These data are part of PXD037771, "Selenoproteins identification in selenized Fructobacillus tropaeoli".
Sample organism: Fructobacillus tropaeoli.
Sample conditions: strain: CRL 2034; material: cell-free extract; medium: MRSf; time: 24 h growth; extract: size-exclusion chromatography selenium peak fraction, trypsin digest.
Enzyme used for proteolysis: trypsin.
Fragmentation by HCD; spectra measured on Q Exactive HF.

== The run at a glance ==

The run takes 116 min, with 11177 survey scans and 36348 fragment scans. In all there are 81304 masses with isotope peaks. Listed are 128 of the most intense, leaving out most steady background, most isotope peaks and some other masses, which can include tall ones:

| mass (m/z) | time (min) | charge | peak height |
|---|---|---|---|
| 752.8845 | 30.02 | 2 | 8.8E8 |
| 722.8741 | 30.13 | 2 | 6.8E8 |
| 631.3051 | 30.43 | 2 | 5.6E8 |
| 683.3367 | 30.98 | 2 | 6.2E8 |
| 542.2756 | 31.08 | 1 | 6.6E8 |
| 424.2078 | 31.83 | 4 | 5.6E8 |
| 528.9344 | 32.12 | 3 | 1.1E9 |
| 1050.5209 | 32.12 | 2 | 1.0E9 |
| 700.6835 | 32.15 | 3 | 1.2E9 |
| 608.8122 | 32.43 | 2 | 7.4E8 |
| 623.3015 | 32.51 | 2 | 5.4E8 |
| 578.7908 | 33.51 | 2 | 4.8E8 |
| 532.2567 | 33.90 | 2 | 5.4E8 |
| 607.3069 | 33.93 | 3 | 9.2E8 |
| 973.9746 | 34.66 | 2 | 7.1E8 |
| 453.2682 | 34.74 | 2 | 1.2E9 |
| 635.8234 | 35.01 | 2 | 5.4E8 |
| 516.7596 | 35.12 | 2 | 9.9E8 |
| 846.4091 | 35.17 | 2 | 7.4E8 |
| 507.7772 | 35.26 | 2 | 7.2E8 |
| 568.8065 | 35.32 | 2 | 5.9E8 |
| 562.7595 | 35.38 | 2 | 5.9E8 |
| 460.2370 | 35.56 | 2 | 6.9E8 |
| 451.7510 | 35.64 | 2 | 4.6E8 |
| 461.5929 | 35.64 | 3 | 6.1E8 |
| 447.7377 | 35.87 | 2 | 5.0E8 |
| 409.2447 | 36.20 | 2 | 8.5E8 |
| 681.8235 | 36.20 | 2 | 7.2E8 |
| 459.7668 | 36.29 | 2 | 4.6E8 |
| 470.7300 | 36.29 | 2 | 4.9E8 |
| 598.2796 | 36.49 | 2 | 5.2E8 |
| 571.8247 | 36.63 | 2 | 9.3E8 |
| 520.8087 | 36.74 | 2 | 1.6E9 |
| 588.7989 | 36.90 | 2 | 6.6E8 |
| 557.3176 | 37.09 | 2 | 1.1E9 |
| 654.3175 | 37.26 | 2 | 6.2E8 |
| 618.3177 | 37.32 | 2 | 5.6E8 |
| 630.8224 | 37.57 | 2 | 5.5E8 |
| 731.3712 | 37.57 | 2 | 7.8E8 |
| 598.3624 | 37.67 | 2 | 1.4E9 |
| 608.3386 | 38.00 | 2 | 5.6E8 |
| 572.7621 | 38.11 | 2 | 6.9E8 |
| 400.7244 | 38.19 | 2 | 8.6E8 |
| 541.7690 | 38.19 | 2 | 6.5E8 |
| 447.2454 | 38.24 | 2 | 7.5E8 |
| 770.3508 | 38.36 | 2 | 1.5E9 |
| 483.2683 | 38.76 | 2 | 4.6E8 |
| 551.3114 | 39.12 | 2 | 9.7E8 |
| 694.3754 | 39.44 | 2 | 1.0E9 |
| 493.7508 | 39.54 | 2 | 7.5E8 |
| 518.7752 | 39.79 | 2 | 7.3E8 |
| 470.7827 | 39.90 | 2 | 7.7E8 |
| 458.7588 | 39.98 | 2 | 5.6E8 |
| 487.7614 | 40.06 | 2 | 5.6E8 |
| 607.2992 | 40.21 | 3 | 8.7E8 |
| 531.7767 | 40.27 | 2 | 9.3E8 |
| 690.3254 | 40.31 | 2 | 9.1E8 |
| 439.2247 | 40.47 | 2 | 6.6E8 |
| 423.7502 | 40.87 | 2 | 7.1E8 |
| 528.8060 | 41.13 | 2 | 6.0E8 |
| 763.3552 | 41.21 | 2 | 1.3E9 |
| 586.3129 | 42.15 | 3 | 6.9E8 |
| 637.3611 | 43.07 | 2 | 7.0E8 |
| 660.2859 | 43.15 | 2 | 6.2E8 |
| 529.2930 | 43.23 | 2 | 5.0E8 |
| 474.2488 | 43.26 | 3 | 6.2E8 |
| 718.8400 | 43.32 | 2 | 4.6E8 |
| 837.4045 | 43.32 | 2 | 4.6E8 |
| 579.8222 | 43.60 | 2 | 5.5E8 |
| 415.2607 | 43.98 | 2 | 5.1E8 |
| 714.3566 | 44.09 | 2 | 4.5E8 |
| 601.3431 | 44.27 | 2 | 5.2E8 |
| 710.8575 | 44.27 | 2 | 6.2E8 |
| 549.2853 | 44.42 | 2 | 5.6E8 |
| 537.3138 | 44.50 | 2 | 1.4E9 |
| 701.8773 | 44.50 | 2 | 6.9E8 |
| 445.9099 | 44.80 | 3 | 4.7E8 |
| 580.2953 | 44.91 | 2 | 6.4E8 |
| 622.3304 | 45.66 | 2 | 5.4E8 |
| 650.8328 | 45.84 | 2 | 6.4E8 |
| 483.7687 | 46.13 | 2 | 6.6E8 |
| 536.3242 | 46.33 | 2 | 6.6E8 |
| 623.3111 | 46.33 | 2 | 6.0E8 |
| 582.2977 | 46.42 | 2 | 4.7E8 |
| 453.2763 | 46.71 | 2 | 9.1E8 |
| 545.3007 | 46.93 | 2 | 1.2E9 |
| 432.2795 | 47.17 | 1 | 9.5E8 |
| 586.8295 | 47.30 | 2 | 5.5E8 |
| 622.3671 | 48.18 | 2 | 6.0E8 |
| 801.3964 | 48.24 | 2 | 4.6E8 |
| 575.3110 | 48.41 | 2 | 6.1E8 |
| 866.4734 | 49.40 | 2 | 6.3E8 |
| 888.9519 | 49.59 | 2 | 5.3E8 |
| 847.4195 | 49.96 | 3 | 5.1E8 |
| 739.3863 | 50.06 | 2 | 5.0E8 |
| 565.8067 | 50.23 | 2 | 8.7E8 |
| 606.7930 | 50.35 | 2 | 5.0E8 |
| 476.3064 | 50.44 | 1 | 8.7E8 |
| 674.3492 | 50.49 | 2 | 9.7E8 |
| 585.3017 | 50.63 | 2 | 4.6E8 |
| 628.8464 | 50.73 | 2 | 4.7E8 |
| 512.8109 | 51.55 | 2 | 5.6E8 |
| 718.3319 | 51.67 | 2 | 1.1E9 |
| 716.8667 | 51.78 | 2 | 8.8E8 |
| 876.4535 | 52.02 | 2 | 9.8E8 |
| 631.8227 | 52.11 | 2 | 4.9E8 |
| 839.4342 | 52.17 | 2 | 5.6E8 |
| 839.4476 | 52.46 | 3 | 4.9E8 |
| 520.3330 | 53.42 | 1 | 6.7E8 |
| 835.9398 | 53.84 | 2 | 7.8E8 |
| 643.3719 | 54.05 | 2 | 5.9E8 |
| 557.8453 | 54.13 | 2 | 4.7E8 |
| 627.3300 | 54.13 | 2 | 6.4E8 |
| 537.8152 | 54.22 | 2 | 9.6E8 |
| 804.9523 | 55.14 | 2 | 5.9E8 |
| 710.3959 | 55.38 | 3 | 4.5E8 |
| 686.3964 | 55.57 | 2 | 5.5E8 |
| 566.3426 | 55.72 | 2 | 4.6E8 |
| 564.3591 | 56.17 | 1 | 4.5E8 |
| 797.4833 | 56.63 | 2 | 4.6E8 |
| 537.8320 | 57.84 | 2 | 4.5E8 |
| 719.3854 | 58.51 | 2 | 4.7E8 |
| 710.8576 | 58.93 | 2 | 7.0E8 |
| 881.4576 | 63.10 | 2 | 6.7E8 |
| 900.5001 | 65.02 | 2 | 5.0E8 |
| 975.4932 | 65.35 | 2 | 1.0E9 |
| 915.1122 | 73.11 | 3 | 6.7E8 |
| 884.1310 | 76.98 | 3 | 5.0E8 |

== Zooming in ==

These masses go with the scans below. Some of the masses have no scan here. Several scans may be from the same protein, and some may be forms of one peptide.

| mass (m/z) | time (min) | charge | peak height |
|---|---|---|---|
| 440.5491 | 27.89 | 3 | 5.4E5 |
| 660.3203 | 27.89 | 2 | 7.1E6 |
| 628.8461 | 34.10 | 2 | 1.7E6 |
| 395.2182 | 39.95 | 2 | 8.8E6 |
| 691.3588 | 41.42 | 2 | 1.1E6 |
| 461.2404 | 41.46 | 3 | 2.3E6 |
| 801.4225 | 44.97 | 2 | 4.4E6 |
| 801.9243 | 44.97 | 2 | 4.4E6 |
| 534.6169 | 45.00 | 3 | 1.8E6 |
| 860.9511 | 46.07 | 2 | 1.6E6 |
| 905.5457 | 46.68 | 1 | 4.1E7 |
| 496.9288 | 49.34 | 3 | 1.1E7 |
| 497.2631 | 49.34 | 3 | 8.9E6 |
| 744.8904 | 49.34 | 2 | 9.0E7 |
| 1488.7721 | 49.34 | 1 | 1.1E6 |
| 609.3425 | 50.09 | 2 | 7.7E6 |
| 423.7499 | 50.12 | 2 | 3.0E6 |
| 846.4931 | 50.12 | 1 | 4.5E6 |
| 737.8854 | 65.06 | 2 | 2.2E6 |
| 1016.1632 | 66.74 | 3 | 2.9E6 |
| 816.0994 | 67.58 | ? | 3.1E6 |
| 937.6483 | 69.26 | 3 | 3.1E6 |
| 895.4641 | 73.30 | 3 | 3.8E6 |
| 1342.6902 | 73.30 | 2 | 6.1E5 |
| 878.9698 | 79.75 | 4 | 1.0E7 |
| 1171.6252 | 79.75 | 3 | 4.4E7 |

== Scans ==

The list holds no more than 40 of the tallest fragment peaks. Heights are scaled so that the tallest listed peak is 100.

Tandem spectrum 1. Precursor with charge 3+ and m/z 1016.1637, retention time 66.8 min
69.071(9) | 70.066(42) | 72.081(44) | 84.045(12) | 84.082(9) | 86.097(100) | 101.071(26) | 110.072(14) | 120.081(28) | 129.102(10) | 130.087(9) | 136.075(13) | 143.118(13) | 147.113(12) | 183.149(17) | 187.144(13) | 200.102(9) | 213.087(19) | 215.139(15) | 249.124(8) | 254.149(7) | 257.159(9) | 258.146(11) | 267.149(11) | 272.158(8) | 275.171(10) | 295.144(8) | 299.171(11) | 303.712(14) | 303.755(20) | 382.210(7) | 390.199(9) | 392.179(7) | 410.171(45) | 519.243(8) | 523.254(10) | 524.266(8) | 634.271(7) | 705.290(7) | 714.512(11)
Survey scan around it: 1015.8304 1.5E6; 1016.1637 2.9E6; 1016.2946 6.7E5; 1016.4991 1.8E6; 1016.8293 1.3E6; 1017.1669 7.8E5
Interpretation: FFDLYQQSQGIQAVTITTAVEADEDQK at M+1
How sure: 90%
Runners-up: n/a
Protein: ATP synthase subunit delta (atpH, A0A3F3HAQ3)
Peak identities: 72.081 -> imm(V), 84.045 -> imm(E-H2O), 84.082 -> imm(K-NH3), 86.097 -> imm(L/I), 101.071 -> imm(Q), 120.081 -> imm(F), 129.102 -> y1-H2O, 130.087 -> y1-NH3, 136.075 -> imm(Y), 147.113 -> y1, 187.144 -> internal TI-CO, 200.102 -> internal QA, 215.139 -> internal TI, 254.149 -> internal AVT-H2O, 257.159 -> y2-H2O, 258.146 -> y2-NH3, 267.149 -> a2, 272.158 -> internal AVT, 275.171 -> y2, 295.144 -> b2, 299.171 -> internal QGI, 390.199 -> y3, 392.179 -> internal DLY, 410.171 -> b3, 519.243 -> y4, 523.254 -> b4, 634.271 -> y5

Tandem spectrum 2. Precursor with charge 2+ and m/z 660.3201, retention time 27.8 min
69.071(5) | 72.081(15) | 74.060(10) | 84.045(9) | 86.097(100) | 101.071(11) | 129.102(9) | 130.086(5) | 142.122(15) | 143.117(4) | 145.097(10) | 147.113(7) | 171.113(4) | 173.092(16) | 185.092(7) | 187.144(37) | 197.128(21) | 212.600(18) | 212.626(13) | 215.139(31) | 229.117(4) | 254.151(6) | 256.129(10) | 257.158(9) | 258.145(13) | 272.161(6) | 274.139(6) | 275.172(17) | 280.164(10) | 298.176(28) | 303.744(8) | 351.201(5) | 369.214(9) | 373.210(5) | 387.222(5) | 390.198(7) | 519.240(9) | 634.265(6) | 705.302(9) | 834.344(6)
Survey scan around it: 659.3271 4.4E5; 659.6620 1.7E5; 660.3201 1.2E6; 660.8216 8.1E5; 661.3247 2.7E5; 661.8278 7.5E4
Interpretation: ITTAVEADEDQK
How sure: 99%
Runners-up: n/a
Protein: ATP synthase subunit delta (atpH, A0A3F3HAQ3)
Peak identities: 72.081 -> imm(V), 74.060 -> imm(T), 84.045 -> imm(E-H2O), 86.097 -> imm(L/I), 101.071 -> imm(Q), 129.102 -> y1-H2O, 130.086 -> y1-NH3, 143.117 -> internal AV-CO, 145.097 -> internal TA-CO, 147.113 -> y1, 171.113 -> internal AV, 173.092 -> internal TA, 187.144 -> a2, 197.128 -> b2-H2O, 215.139 -> b2, 229.117 -> internal VE, 254.151 -> internal TAV-H2O, 256.129 -> internal TTA-H2O, 257.158 -> y2-H2O, 258.145 -> y2-NH3, 272.161 -> internal TAV, 274.139 -> internal TTA, 275.172 -> y2, 298.176 -> b3-H2O, 369.214 -> b4-H2O, 373.210 -> internal TTAV, 387.222 -> b4, 390.198 -> y3, 519.240 -> y4, 634.265 -> y5, 705.302 -> y6, 834.344 -> y7

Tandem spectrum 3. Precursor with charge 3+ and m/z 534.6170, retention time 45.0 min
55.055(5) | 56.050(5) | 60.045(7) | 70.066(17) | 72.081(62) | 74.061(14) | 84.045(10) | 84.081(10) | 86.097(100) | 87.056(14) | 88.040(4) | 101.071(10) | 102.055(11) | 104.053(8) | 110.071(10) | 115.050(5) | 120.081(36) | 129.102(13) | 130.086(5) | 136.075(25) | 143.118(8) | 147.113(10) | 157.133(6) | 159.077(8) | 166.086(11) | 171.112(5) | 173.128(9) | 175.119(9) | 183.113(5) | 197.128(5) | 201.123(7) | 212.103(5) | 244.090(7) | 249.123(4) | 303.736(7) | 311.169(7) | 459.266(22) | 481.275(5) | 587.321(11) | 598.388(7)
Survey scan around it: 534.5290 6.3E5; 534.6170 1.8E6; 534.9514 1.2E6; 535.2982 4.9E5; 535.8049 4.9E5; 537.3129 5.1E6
Interpretation: NPVVAYSGNLQGLNR
How sure: 90%
Runners-up: n/a
Protein: DNA repair exonuclease SbcCD nuclease subunit (SbcD) (R53137_KAKDMLNK_00576, A0ABN9YSH0)
Peak identities: 60.045 -> imm(S), 70.066 -> imm(P), 72.081 -> imm(V), 84.045 -> imm(Q-NH3), 86.097 -> imm(L/I), 87.056 -> a1, 101.071 -> imm(Q), 136.075 -> imm(Y), 143.118 -> internal VA-CO, 171.112 -> internal VA, 175.119 -> y1, 197.128 -> internal PV, 212.103 -> b2, 311.169 -> b3, 459.266 -> y4, 481.275 -> b5, 587.321 -> y5

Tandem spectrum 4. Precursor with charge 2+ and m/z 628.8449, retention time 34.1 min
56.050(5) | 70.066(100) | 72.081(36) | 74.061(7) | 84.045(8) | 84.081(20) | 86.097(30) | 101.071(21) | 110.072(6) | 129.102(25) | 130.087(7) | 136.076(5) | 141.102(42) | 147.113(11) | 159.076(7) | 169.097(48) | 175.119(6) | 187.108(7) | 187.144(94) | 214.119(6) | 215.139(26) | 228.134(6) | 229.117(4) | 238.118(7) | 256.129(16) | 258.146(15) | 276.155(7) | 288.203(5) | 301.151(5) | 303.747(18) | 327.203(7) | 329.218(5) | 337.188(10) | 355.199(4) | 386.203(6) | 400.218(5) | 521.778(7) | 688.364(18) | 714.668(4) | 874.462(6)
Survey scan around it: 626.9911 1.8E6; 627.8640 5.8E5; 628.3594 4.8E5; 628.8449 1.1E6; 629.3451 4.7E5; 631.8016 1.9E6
Interpretation: TLPASVGQQVEK
How sure: 90%
Runners-up: n/a
Protein: NifU family (IscU) (R53137_KAKDMLNK_01310, A0ABN9Z097)
Peak identities: 70.066 -> imm(P), 72.081 -> imm(V), 74.061 -> a1, 84.045 -> imm(E-H2O), 84.081 -> imm(K-NH3), 86.097 -> imm(L/I), 101.071 -> imm(Q), 129.102 -> y1-H2O, 130.087 -> y1-NH3, 141.102 -> internal PA-CO, 147.113 -> y1, 159.076 -> internal AS, 169.097 -> internal PA, 187.108 -> internal SV, 187.144 -> a2, 215.139 -> b2, 228.134 -> internal QV, 229.117 -> internal VE, 238.118 -> internal PAS-H2O, 256.129 -> internal PAS, 258.146 -> y2-H2O, 276.155 -> y2, 355.199 -> internal PASV, 521.778 -> y10 2+, 688.364 -> y6, 874.462 -> y8

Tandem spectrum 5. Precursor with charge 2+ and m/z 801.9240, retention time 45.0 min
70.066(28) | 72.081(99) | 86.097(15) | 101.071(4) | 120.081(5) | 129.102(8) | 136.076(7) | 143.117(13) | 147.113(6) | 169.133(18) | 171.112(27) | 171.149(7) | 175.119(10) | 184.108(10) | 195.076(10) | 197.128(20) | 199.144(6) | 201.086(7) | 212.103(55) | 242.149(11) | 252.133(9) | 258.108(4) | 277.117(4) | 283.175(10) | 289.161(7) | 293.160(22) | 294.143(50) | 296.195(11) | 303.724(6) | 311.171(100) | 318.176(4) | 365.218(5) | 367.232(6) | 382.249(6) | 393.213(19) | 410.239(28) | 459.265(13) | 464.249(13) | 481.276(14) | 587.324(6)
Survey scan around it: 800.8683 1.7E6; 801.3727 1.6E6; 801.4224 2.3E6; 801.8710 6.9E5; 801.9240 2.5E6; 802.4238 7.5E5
Interpretation: NPVVAYSGNLQGLNR at M+1
How sure: 99%
Runners-up: n/a
Protein: DNA repair exonuclease SbcCD nuclease subunit (SbcD) (R53137_KAKDMLNK_00576, A0ABN9YSH0)
Peak identities: 70.066 -> imm(P), 72.081 -> imm(V), 86.097 -> imm(L/I), 101.071 -> imm(Q), 136.076 -> imm(Y), 143.117 -> internal VA-CO, 169.133 -> internal PV-CO, 171.112 -> internal VA, 171.149 -> internal VV-CO, 175.119 -> y1, 184.108 -> a2, 195.076 -> b2-NH3, 197.128 -> internal PV, 199.144 -> internal VV, 212.103 -> b2, 242.149 -> internal LQ, 283.175 -> a3, 289.161 -> y2, 293.160 -> b3-H2O, 294.143 -> b3-NH3, 296.195 -> internal PVV, 311.171 -> b3, 367.232 -> internal PVVA, 393.213 -> b4-NH3, 410.239 -> b4, 459.265 -> y4, 464.249 -> b5-NH3, 481.276 -> b5, 587.324 -> y5

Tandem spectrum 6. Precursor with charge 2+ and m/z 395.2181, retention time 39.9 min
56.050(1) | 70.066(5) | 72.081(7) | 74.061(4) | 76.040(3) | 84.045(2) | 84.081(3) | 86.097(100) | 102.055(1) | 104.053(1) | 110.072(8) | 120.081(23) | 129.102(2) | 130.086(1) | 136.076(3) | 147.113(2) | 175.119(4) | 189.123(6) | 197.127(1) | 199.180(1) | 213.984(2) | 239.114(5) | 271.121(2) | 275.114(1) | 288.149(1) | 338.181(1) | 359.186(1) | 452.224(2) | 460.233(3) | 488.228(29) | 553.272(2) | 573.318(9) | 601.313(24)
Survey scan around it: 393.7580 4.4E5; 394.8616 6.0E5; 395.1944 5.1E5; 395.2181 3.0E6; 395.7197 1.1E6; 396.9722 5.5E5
Interpretation: MRAELLG
How sure: 99%
Runners-up: n/a
Protein: ATP synthase subunit delta (atpH, A0A3F3HAQ3)
Peak identities: 76.040 -> y1, 84.045 -> imm(E-H2O), 86.097 -> imm(L/I), 102.055 -> imm(E), 104.053 -> imm(M), 189.123 -> y2, 271.121 -> b2-NH3, 288.149 -> b2, 359.186 -> b3, 460.233 -> a4, 488.228 -> b4, 573.318 -> a5, 601.313 -> b5

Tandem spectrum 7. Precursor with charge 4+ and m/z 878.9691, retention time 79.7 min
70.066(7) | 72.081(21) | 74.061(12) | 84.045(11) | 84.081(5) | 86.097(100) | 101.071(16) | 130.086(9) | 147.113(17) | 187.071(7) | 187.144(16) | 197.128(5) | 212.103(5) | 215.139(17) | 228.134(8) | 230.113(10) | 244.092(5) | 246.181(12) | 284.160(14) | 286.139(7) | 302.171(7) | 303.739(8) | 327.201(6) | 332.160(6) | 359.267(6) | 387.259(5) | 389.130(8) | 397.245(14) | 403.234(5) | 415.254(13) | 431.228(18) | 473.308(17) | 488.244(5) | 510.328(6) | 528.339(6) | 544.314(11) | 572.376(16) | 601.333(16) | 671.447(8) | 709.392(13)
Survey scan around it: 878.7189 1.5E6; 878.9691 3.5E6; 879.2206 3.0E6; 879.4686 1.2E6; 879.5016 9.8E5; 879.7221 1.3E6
Interpretation: LTSLLTAQTISDADQGGLVDALTQGADNAVVNLVK at M+1
How sure: 85%
Runners-up: n/a
Protein: ATP synthase subunit delta (atpH, A0A3F3HAQ3)
Peak identities: 72.081 -> imm(V), 74.061 -> y1 2+, 84.045 -> imm(Q-NH3), 84.081 -> imm(K-NH3), 86.097 -> imm(L/I), 101.071 -> imm(Q), 130.086 -> y1-NH3, 147.113 -> y1, 187.071 -> internal DA, 187.144 -> a2, 197.128 -> b2-H2O, 212.103 -> internal QT-H2O, 215.139 -> b2, 228.134 -> internal NL, 230.113 -> internal QT, 244.092 -> internal DQ, 246.181 -> y2, 284.160 -> b3-H2O, 286.139 -> internal VDA, 302.171 -> b3, 327.201 -> internal VNL, 359.267 -> y3, 387.259 -> a4, 389.130 -> internal SDAD, 397.245 -> b4-H2O, 415.254 -> b4, 473.308 -> y4, 510.328 -> b5-H2O, 528.339 -> b5, 572.376 -> y5, 671.447 -> y6

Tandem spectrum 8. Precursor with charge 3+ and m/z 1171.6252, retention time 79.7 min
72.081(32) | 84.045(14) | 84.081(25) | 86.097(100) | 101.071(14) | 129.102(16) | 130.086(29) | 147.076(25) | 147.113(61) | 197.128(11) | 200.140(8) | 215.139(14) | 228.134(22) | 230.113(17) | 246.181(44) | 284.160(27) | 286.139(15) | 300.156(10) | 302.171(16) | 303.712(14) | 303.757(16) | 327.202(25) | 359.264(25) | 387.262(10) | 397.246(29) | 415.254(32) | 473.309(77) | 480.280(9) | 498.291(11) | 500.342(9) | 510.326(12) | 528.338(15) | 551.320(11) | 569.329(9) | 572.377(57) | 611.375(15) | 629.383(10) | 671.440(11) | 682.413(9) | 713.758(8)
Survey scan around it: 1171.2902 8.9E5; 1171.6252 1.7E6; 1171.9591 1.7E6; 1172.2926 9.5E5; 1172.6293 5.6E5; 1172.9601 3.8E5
Interpretation: LTSLLTAQTISDADQGGLVDALTQGADNAVVNLVK at M+1
How sure: 85%
Runners-up: n/a
Protein: ATP synthase subunit delta (atpH, A0A3F3HAQ3)
Peak identities: 72.081 -> imm(V), 84.045 -> imm(Q-NH3), 84.081 -> imm(K-NH3), 86.097 -> imm(L/I), 101.071 -> imm(Q), 129.102 -> y1-H2O, 130.086 -> y1-NH3, 147.113 -> y1, 197.128 -> b2-H2O, 200.140 -> internal NL-CO, 215.139 -> b2, 228.134 -> internal NL, 230.113 -> internal QT, 246.181 -> y2, 284.160 -> b3-H2O, 286.139 -> internal VDA, 300.156 -> internal DAL, 302.171 -> b3, 327.202 -> internal VNL, 359.264 -> y3, 387.262 -> a4, 397.246 -> b4-H2O, 415.254 -> b4, 473.309 -> y4, 500.342 -> a5, 510.326 -> b5-H2O, 528.338 -> b5, 572.377 -> y5, 611.375 -> b6-H2O, 629.383 -> b6, 671.440 -> y6, 682.413 -> b7-H2O

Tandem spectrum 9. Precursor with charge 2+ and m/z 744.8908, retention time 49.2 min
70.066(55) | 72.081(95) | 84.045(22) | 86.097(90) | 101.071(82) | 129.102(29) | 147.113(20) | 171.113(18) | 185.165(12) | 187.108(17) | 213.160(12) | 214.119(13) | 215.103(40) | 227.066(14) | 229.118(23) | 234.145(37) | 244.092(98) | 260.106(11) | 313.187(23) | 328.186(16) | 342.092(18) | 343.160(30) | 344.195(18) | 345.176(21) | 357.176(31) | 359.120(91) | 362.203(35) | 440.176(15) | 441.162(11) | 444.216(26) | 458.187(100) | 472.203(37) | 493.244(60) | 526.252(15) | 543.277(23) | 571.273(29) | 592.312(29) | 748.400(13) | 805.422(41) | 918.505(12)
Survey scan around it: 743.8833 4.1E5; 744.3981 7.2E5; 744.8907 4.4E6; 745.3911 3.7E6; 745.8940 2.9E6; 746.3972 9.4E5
Interpretation: VDQDIIGGVVMQSK
How sure: 99%
Runners-up: n/a
Protein: ATP synthase subunit delta (atpH, A0A3F3HAQ3)
Peak identities: 72.081 -> imm(V), 84.045 -> imm(Q-NH3), 86.097 -> imm(L/I), 101.071 -> imm(Q), 129.102 -> y1-H2O, 147.113 -> y1, 171.113 -> internal IG, 187.108 -> a2, 214.119 -> internal GGV, 215.103 -> b2, 229.118 -> internal DI, 234.145 -> y2, 244.092 -> internal DQ, 260.106 -> internal MQ, 313.187 -> internal GGVV, 343.160 -> b3, 344.195 -> y3-H2O, 345.176 -> y3-NH3, 357.176 -> internal QDI, 359.120 -> internal DQD, 362.203 -> y3, 440.176 -> b4-H2O, 441.162 -> b4-NH3, 458.187 -> b4, 472.203 -> internal DQDI, 493.244 -> y4, 543.277 -> a5, 571.273 -> b5, 592.312 -> y5, 748.400 -> y7, 805.422 -> y8, 918.505 -> y9

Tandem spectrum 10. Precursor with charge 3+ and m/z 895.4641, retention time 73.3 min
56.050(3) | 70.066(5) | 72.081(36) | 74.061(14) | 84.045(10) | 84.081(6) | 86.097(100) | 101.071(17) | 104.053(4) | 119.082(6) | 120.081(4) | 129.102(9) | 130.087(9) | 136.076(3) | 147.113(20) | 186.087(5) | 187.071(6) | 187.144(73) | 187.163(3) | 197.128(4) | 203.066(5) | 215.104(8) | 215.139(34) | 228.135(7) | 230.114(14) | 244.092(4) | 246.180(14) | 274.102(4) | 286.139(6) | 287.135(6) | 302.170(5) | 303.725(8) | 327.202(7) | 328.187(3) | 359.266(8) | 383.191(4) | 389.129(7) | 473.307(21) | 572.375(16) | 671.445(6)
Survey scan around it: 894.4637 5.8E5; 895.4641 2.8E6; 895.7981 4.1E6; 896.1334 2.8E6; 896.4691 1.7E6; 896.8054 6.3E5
Interpretation: TISDADQGGLVDALTQGADNAVVNLVK
How sure: 90%
Runners-up: n/a
Protein: ATP synthase subunit delta (atpH, A0A3F3HAQ3)
Peak identities: 72.081 -> imm(V), 74.061 -> y1 2+, 84.045 -> imm(Q-NH3), 84.081 -> imm(K-NH3), 86.097 -> imm(L/I), 101.071 -> imm(Q), 129.102 -> y1-H2O, 130.087 -> y1-NH3, 147.113 -> y1, 186.087 -> internal QG, 187.071 -> internal DA, 187.144 -> a2, 197.128 -> b2-H2O, 203.066 -> internal SD, 215.104 -> internal VD, 215.139 -> b2, 228.135 -> internal NL, 230.114 -> internal TQ, 244.092 -> internal DQ, 246.180 -> y2, 274.102 -> internal SDA, 286.139 -> internal VDA, 287.135 -> internal TQG, 302.170 -> b3, 327.202 -> internal VNL, 328.187 -> internal LVD, 359.266 -> y3, 389.129 -> internal SDAD, 473.307 -> y4, 572.375 -> y5, 671.445 -> y6

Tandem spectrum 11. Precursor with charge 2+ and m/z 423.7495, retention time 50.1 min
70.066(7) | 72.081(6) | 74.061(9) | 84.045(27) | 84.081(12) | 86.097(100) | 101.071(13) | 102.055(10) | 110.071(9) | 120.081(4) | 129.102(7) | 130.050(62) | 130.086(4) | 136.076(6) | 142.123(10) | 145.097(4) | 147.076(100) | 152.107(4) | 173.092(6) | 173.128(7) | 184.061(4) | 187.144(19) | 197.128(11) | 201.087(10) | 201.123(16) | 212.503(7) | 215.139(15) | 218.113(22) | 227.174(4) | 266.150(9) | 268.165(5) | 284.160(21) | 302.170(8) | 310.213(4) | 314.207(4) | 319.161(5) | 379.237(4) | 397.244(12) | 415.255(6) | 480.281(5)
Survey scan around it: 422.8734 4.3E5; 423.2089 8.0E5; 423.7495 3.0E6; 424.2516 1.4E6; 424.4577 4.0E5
Interpretation: LTSLLTAQ
How sure: 99%
Runners-up: n/a
Protein: ATP synthase subunit delta (atpH, A0A3F3HAQ3)
Peak identities: 74.061 -> imm(T), 84.045 -> imm(Q-NH3), 86.097 -> imm(L/I), 101.071 -> imm(Q), 130.050 -> y1-NH3, 145.097 -> internal TA-CO, 147.076 -> y1, 173.092 -> internal TA, 173.128 -> internal SL-CO, 187.144 -> a2, 197.128 -> b2-H2O, 201.087 -> y2-NH3, 201.123 -> internal SL, 215.139 -> b2, 218.113 -> y2, 227.174 -> internal LL, 284.160 -> b3-H2O, 302.170 -> b3, 314.207 -> internal SLL, 319.161 -> y3, 397.244 -> b4-H2O, 415.255 -> b4

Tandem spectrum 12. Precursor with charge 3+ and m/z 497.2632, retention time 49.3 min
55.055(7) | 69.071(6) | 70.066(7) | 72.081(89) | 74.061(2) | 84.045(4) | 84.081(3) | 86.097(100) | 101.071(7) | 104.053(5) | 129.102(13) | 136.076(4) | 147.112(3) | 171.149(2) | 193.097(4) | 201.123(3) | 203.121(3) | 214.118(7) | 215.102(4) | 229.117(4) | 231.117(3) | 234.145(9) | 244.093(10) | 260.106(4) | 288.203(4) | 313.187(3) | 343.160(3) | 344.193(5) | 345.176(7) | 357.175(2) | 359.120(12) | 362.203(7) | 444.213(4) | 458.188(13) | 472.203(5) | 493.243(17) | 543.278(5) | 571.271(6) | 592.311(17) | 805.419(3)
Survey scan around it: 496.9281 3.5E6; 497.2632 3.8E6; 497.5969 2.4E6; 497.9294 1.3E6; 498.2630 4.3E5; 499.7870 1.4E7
Interpretation: VDQDIIGGVVMQSK at M+1
How sure: 99%
Runners-up: n/a
Protein: ATP synthase subunit delta (atpH, A0A3F3HAQ3)
Peak identities: 72.081 -> imm(V), 74.061 -> y1 2+, 84.045 -> imm(Q-NH3), 84.081 -> imm(K-NH3), 86.097 -> imm(L/I), 101.071 -> imm(Q), 104.053 -> imm(M), 129.102 -> y1-H2O, 147.112 -> y1, 201.123 -> internal DI-CO, 203.121 -> internal VM-CO, 214.118 -> internal GGV, 215.102 -> b2, 229.117 -> internal DI, 231.117 -> internal VM, 234.145 -> y2, 244.093 -> internal DQ, 260.106 -> internal MQ, 313.187 -> internal GGVV, 343.160 -> b3, 344.193 -> y3-H2O, 345.176 -> y3-NH3, 357.175 -> internal QDI, 359.120 -> internal DQD, 362.203 -> y3, 458.188 -> b4, 472.203 -> internal DQDI, 493.243 -> y4, 543.278 -> a5, 571.271 -> b5, 592.311 -> y5, 805.419 -> y8

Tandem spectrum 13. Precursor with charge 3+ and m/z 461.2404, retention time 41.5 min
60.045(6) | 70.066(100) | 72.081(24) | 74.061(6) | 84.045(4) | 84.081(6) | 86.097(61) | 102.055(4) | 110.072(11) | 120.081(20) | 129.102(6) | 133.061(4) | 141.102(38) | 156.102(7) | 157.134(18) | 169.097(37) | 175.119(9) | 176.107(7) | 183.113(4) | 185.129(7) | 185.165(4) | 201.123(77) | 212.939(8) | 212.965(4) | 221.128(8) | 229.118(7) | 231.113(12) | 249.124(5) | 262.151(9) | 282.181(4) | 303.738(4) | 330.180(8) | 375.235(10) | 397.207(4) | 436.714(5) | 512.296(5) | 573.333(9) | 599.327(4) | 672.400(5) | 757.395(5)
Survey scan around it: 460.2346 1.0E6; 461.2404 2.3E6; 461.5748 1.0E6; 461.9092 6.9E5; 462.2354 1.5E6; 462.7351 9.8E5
Interpretation: DIPALDGTSHLSR
How sure: 99%
Runners-up: n/a
Protein: Deoxyribodipyrimidine photo-lyase (FTRO_0060590, A0A3F3HH02)
Peak identities: 60.045 -> imm(S), 70.066 -> imm(P), 74.061 -> imm(T), 86.097 -> imm(L/I), 110.072 -> imm(H), 141.102 -> internal PA-CO, 157.134 -> internal AL-CO, 169.097 -> internal PA, 175.119 -> y1, 185.129 -> internal AL, 201.123 -> a2, 229.118 -> b2, 262.151 -> y2, 282.181 -> internal IPA, 375.235 -> y3, 397.207 -> b4, 436.714 -> y8 2+, 512.296 -> y4, 599.327 -> y5, 757.395 -> y7

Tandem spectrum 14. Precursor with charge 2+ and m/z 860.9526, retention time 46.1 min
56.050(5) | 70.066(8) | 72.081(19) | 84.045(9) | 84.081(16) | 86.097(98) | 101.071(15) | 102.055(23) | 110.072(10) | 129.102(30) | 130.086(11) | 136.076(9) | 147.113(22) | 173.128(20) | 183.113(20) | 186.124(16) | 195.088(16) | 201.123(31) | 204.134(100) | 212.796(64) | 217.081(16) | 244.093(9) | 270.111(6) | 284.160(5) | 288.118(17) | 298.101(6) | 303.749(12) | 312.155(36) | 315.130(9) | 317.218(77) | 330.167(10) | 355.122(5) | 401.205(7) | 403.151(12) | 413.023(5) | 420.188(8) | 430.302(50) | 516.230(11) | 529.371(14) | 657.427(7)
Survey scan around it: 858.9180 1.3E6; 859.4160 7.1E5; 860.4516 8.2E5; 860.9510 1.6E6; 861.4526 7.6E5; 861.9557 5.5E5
Interpretation: LSEADQQQYQVILGK at M+1
How sure: 99%
Runners-up: n/a
Protein: Deoxyribodipyrimidine photo-lyase (FTRO_0060590, A0A3F3HH02)
Peak identities: 72.081 -> imm(V), 84.045 -> imm(E-H2O), 84.081 -> imm(K-NH3), 86.097 -> imm(L/I), 101.071 -> imm(Q), 102.055 -> imm(E), 129.102 -> y1-H2O, 130.086 -> y1-NH3, 136.076 -> imm(Y), 147.113 -> y1, 173.128 -> a2, 183.113 -> b2-H2O, 186.124 -> y2-H2O, 201.123 -> b2, 204.134 -> y2, 217.081 -> internal SE, 244.093 -> internal DQ, 270.111 -> internal SEA-H2O, 288.118 -> internal SEA, 312.155 -> b3-H2O, 315.130 -> internal ADQ, 317.218 -> y3, 330.167 -> b3, 401.205 -> b4, 420.188 -> internal QQY, 430.302 -> y4, 516.230 -> b5, 529.371 -> y5, 657.427 -> y6

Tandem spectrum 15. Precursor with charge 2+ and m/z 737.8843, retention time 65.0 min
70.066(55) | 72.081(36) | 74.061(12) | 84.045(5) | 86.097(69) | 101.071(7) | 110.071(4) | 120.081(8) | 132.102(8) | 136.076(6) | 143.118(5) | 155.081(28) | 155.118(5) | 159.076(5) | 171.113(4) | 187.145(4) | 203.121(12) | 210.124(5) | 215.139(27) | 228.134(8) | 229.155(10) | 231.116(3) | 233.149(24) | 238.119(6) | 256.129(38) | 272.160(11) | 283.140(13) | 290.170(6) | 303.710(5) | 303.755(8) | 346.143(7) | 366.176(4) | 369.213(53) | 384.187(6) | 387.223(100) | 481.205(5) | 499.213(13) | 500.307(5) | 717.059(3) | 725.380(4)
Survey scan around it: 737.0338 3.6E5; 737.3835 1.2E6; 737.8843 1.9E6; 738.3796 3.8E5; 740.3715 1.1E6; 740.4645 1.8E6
Interpretation: unidentified

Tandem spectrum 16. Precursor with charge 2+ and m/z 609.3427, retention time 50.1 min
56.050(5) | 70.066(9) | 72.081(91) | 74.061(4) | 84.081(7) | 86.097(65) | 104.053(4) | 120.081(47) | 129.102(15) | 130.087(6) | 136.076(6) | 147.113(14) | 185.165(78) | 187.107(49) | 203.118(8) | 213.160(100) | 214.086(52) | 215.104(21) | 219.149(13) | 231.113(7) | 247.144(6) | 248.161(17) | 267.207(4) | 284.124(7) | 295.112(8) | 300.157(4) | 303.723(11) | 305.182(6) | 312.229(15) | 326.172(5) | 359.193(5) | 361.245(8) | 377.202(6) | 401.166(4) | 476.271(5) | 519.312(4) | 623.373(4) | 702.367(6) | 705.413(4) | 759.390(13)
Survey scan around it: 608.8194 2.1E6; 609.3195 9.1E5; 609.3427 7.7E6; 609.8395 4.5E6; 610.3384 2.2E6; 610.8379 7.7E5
Interpretation: VLVFGPEVETK
How sure: 99%
Runners-up: n/a
Protein: DNA repair exonuclease SbcCD nuclease subunit (SbcD) (R53137_KAKDMLNK_00576, A0ABN9YSH0)
Peak identities: 70.066 -> imm(P), 72.081 -> imm(V), 74.061 -> imm(T), 84.081 -> imm(K-NH3), 86.097 -> imm(L/I), 120.081 -> imm(F), 129.102 -> y1-H2O, 130.087 -> y1-NH3, 147.113 -> y1, 185.165 -> a2, 213.160 -> b2, 219.149 -> internal VF-CO, 247.144 -> internal VF, 248.161 -> y2, 284.124 -> internal GPE, 312.229 -> b3, 326.172 -> internal PEV, 359.193 -> y3-H2O, 377.202 -> y3, 476.271 -> y4, 702.367 -> y6, 759.390 -> y7
Another precursor seems to contribute: DVADLSVTIASK/2 at m/z 609.83, with 215.104 -> b2, 305.182 -> y3, 401.166 -> b4, 519.312 -> y5, 705.413 -> y7

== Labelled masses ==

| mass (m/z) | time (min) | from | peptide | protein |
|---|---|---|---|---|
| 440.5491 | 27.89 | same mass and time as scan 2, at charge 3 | ITTAVEADEDQK | atpH |
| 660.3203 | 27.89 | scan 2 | ITTAVEADEDQK | atpH |
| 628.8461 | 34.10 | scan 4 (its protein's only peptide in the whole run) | TLPASVGQQVEK | NifU family (IscU) (A0ABN9Z097) (rests on one peptide) |
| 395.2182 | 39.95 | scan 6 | MRAELLG | atpH |
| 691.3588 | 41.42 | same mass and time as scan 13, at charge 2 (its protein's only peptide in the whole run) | DIPALDGTSHLSR | Deoxyribodipyrimidine photo-lyase (A0A3F3HH02) (rests on one peptide) |
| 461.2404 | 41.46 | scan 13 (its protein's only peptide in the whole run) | DIPALDGTSHLSR | Deoxyribodipyrimidine photo-lyase (A0A3F3HH02) (rests on one peptide) |
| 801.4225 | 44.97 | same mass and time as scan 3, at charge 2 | NPVVAYSGNLQGLNR | DNA repair exonuclease SbcCD nuclease subunit (SbcD) (A0ABN9YSH0) |
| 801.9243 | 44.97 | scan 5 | NPVVAYSGNLQGLNR at M+1 | DNA repair exonuclease SbcCD nuclease subunit (SbcD) (A0ABN9YSH0) |
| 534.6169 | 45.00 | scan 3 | NPVVAYSGNLQGLNR | DNA repair exonuclease SbcCD nuclease subunit (SbcD) (A0ABN9YSH0) |
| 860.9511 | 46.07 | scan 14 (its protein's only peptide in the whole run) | LSEADQQQYQVILGK at M+1 | Deoxyribodipyrimidine photo-lyase (A0A3F3HH02) (rests on one peptide) |
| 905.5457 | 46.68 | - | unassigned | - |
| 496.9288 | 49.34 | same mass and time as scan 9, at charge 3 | VDQDIIGGVVMQSK | atpH |
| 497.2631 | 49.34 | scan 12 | VDQDIIGGVVMQSK at M+1 | atpH |
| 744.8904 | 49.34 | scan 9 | VDQDIIGGVVMQSK | atpH |
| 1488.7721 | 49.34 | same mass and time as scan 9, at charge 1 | VDQDIIGGVVMQSK | atpH |
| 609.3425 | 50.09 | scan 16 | VLVFGPEVETK | DNA repair exonuclease SbcCD nuclease subunit (SbcD) (A0ABN9YSH0) |
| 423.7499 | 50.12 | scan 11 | LTSLLTAQ | atpH |
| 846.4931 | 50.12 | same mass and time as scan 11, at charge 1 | LTSLLTAQ | atpH |
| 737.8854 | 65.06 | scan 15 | unassigned | - |
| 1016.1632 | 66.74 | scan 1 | FFDLYQQSQGIQAVTITTAVEADEDQK at M+1 | atpH |
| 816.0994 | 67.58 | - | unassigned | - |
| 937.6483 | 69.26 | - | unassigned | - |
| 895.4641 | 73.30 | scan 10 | TISDADQGGLVDALTQGADNAVVNLVK | atpH |
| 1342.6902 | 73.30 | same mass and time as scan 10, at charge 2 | TISDADQGGLVDALTQGADNAVVNLVK | atpH |
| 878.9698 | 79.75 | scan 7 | LTSLLTAQTISDADQGGLVDALTQGADNAVVNLVK at M+1 | atpH |
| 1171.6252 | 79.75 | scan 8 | LTSLLTAQTISDADQGGLVDALTQGADNAVVNLVK at M+1 | atpH |

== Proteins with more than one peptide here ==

- Scans 1, 2, 6, 7, 8, 9, 10, 11 and 12: 7 peptides of ATP synthase subunit delta (atpH, A0A3F3HAQ3). These scans cover residues 46-80, 98-124, 146-159 and 174-180 of its 180 residues.
- Scans 3, 5 and 16: 2 peptides of DNA repair exonuclease SbcCD nuclease subunit (SbcD) (R53137_KAKDMLNK_00576, A0ABN9YSH0). These scans cover residues 111-121 and 206-220 of its 394 residues.
- Scans 13 and 14: 2 peptides of Deoxyribodipyrimidine photo-lyase (FTRO_0060590, A0A3F3HH02). These scans cover residues 230-242 and 434-448 of its 473 residues.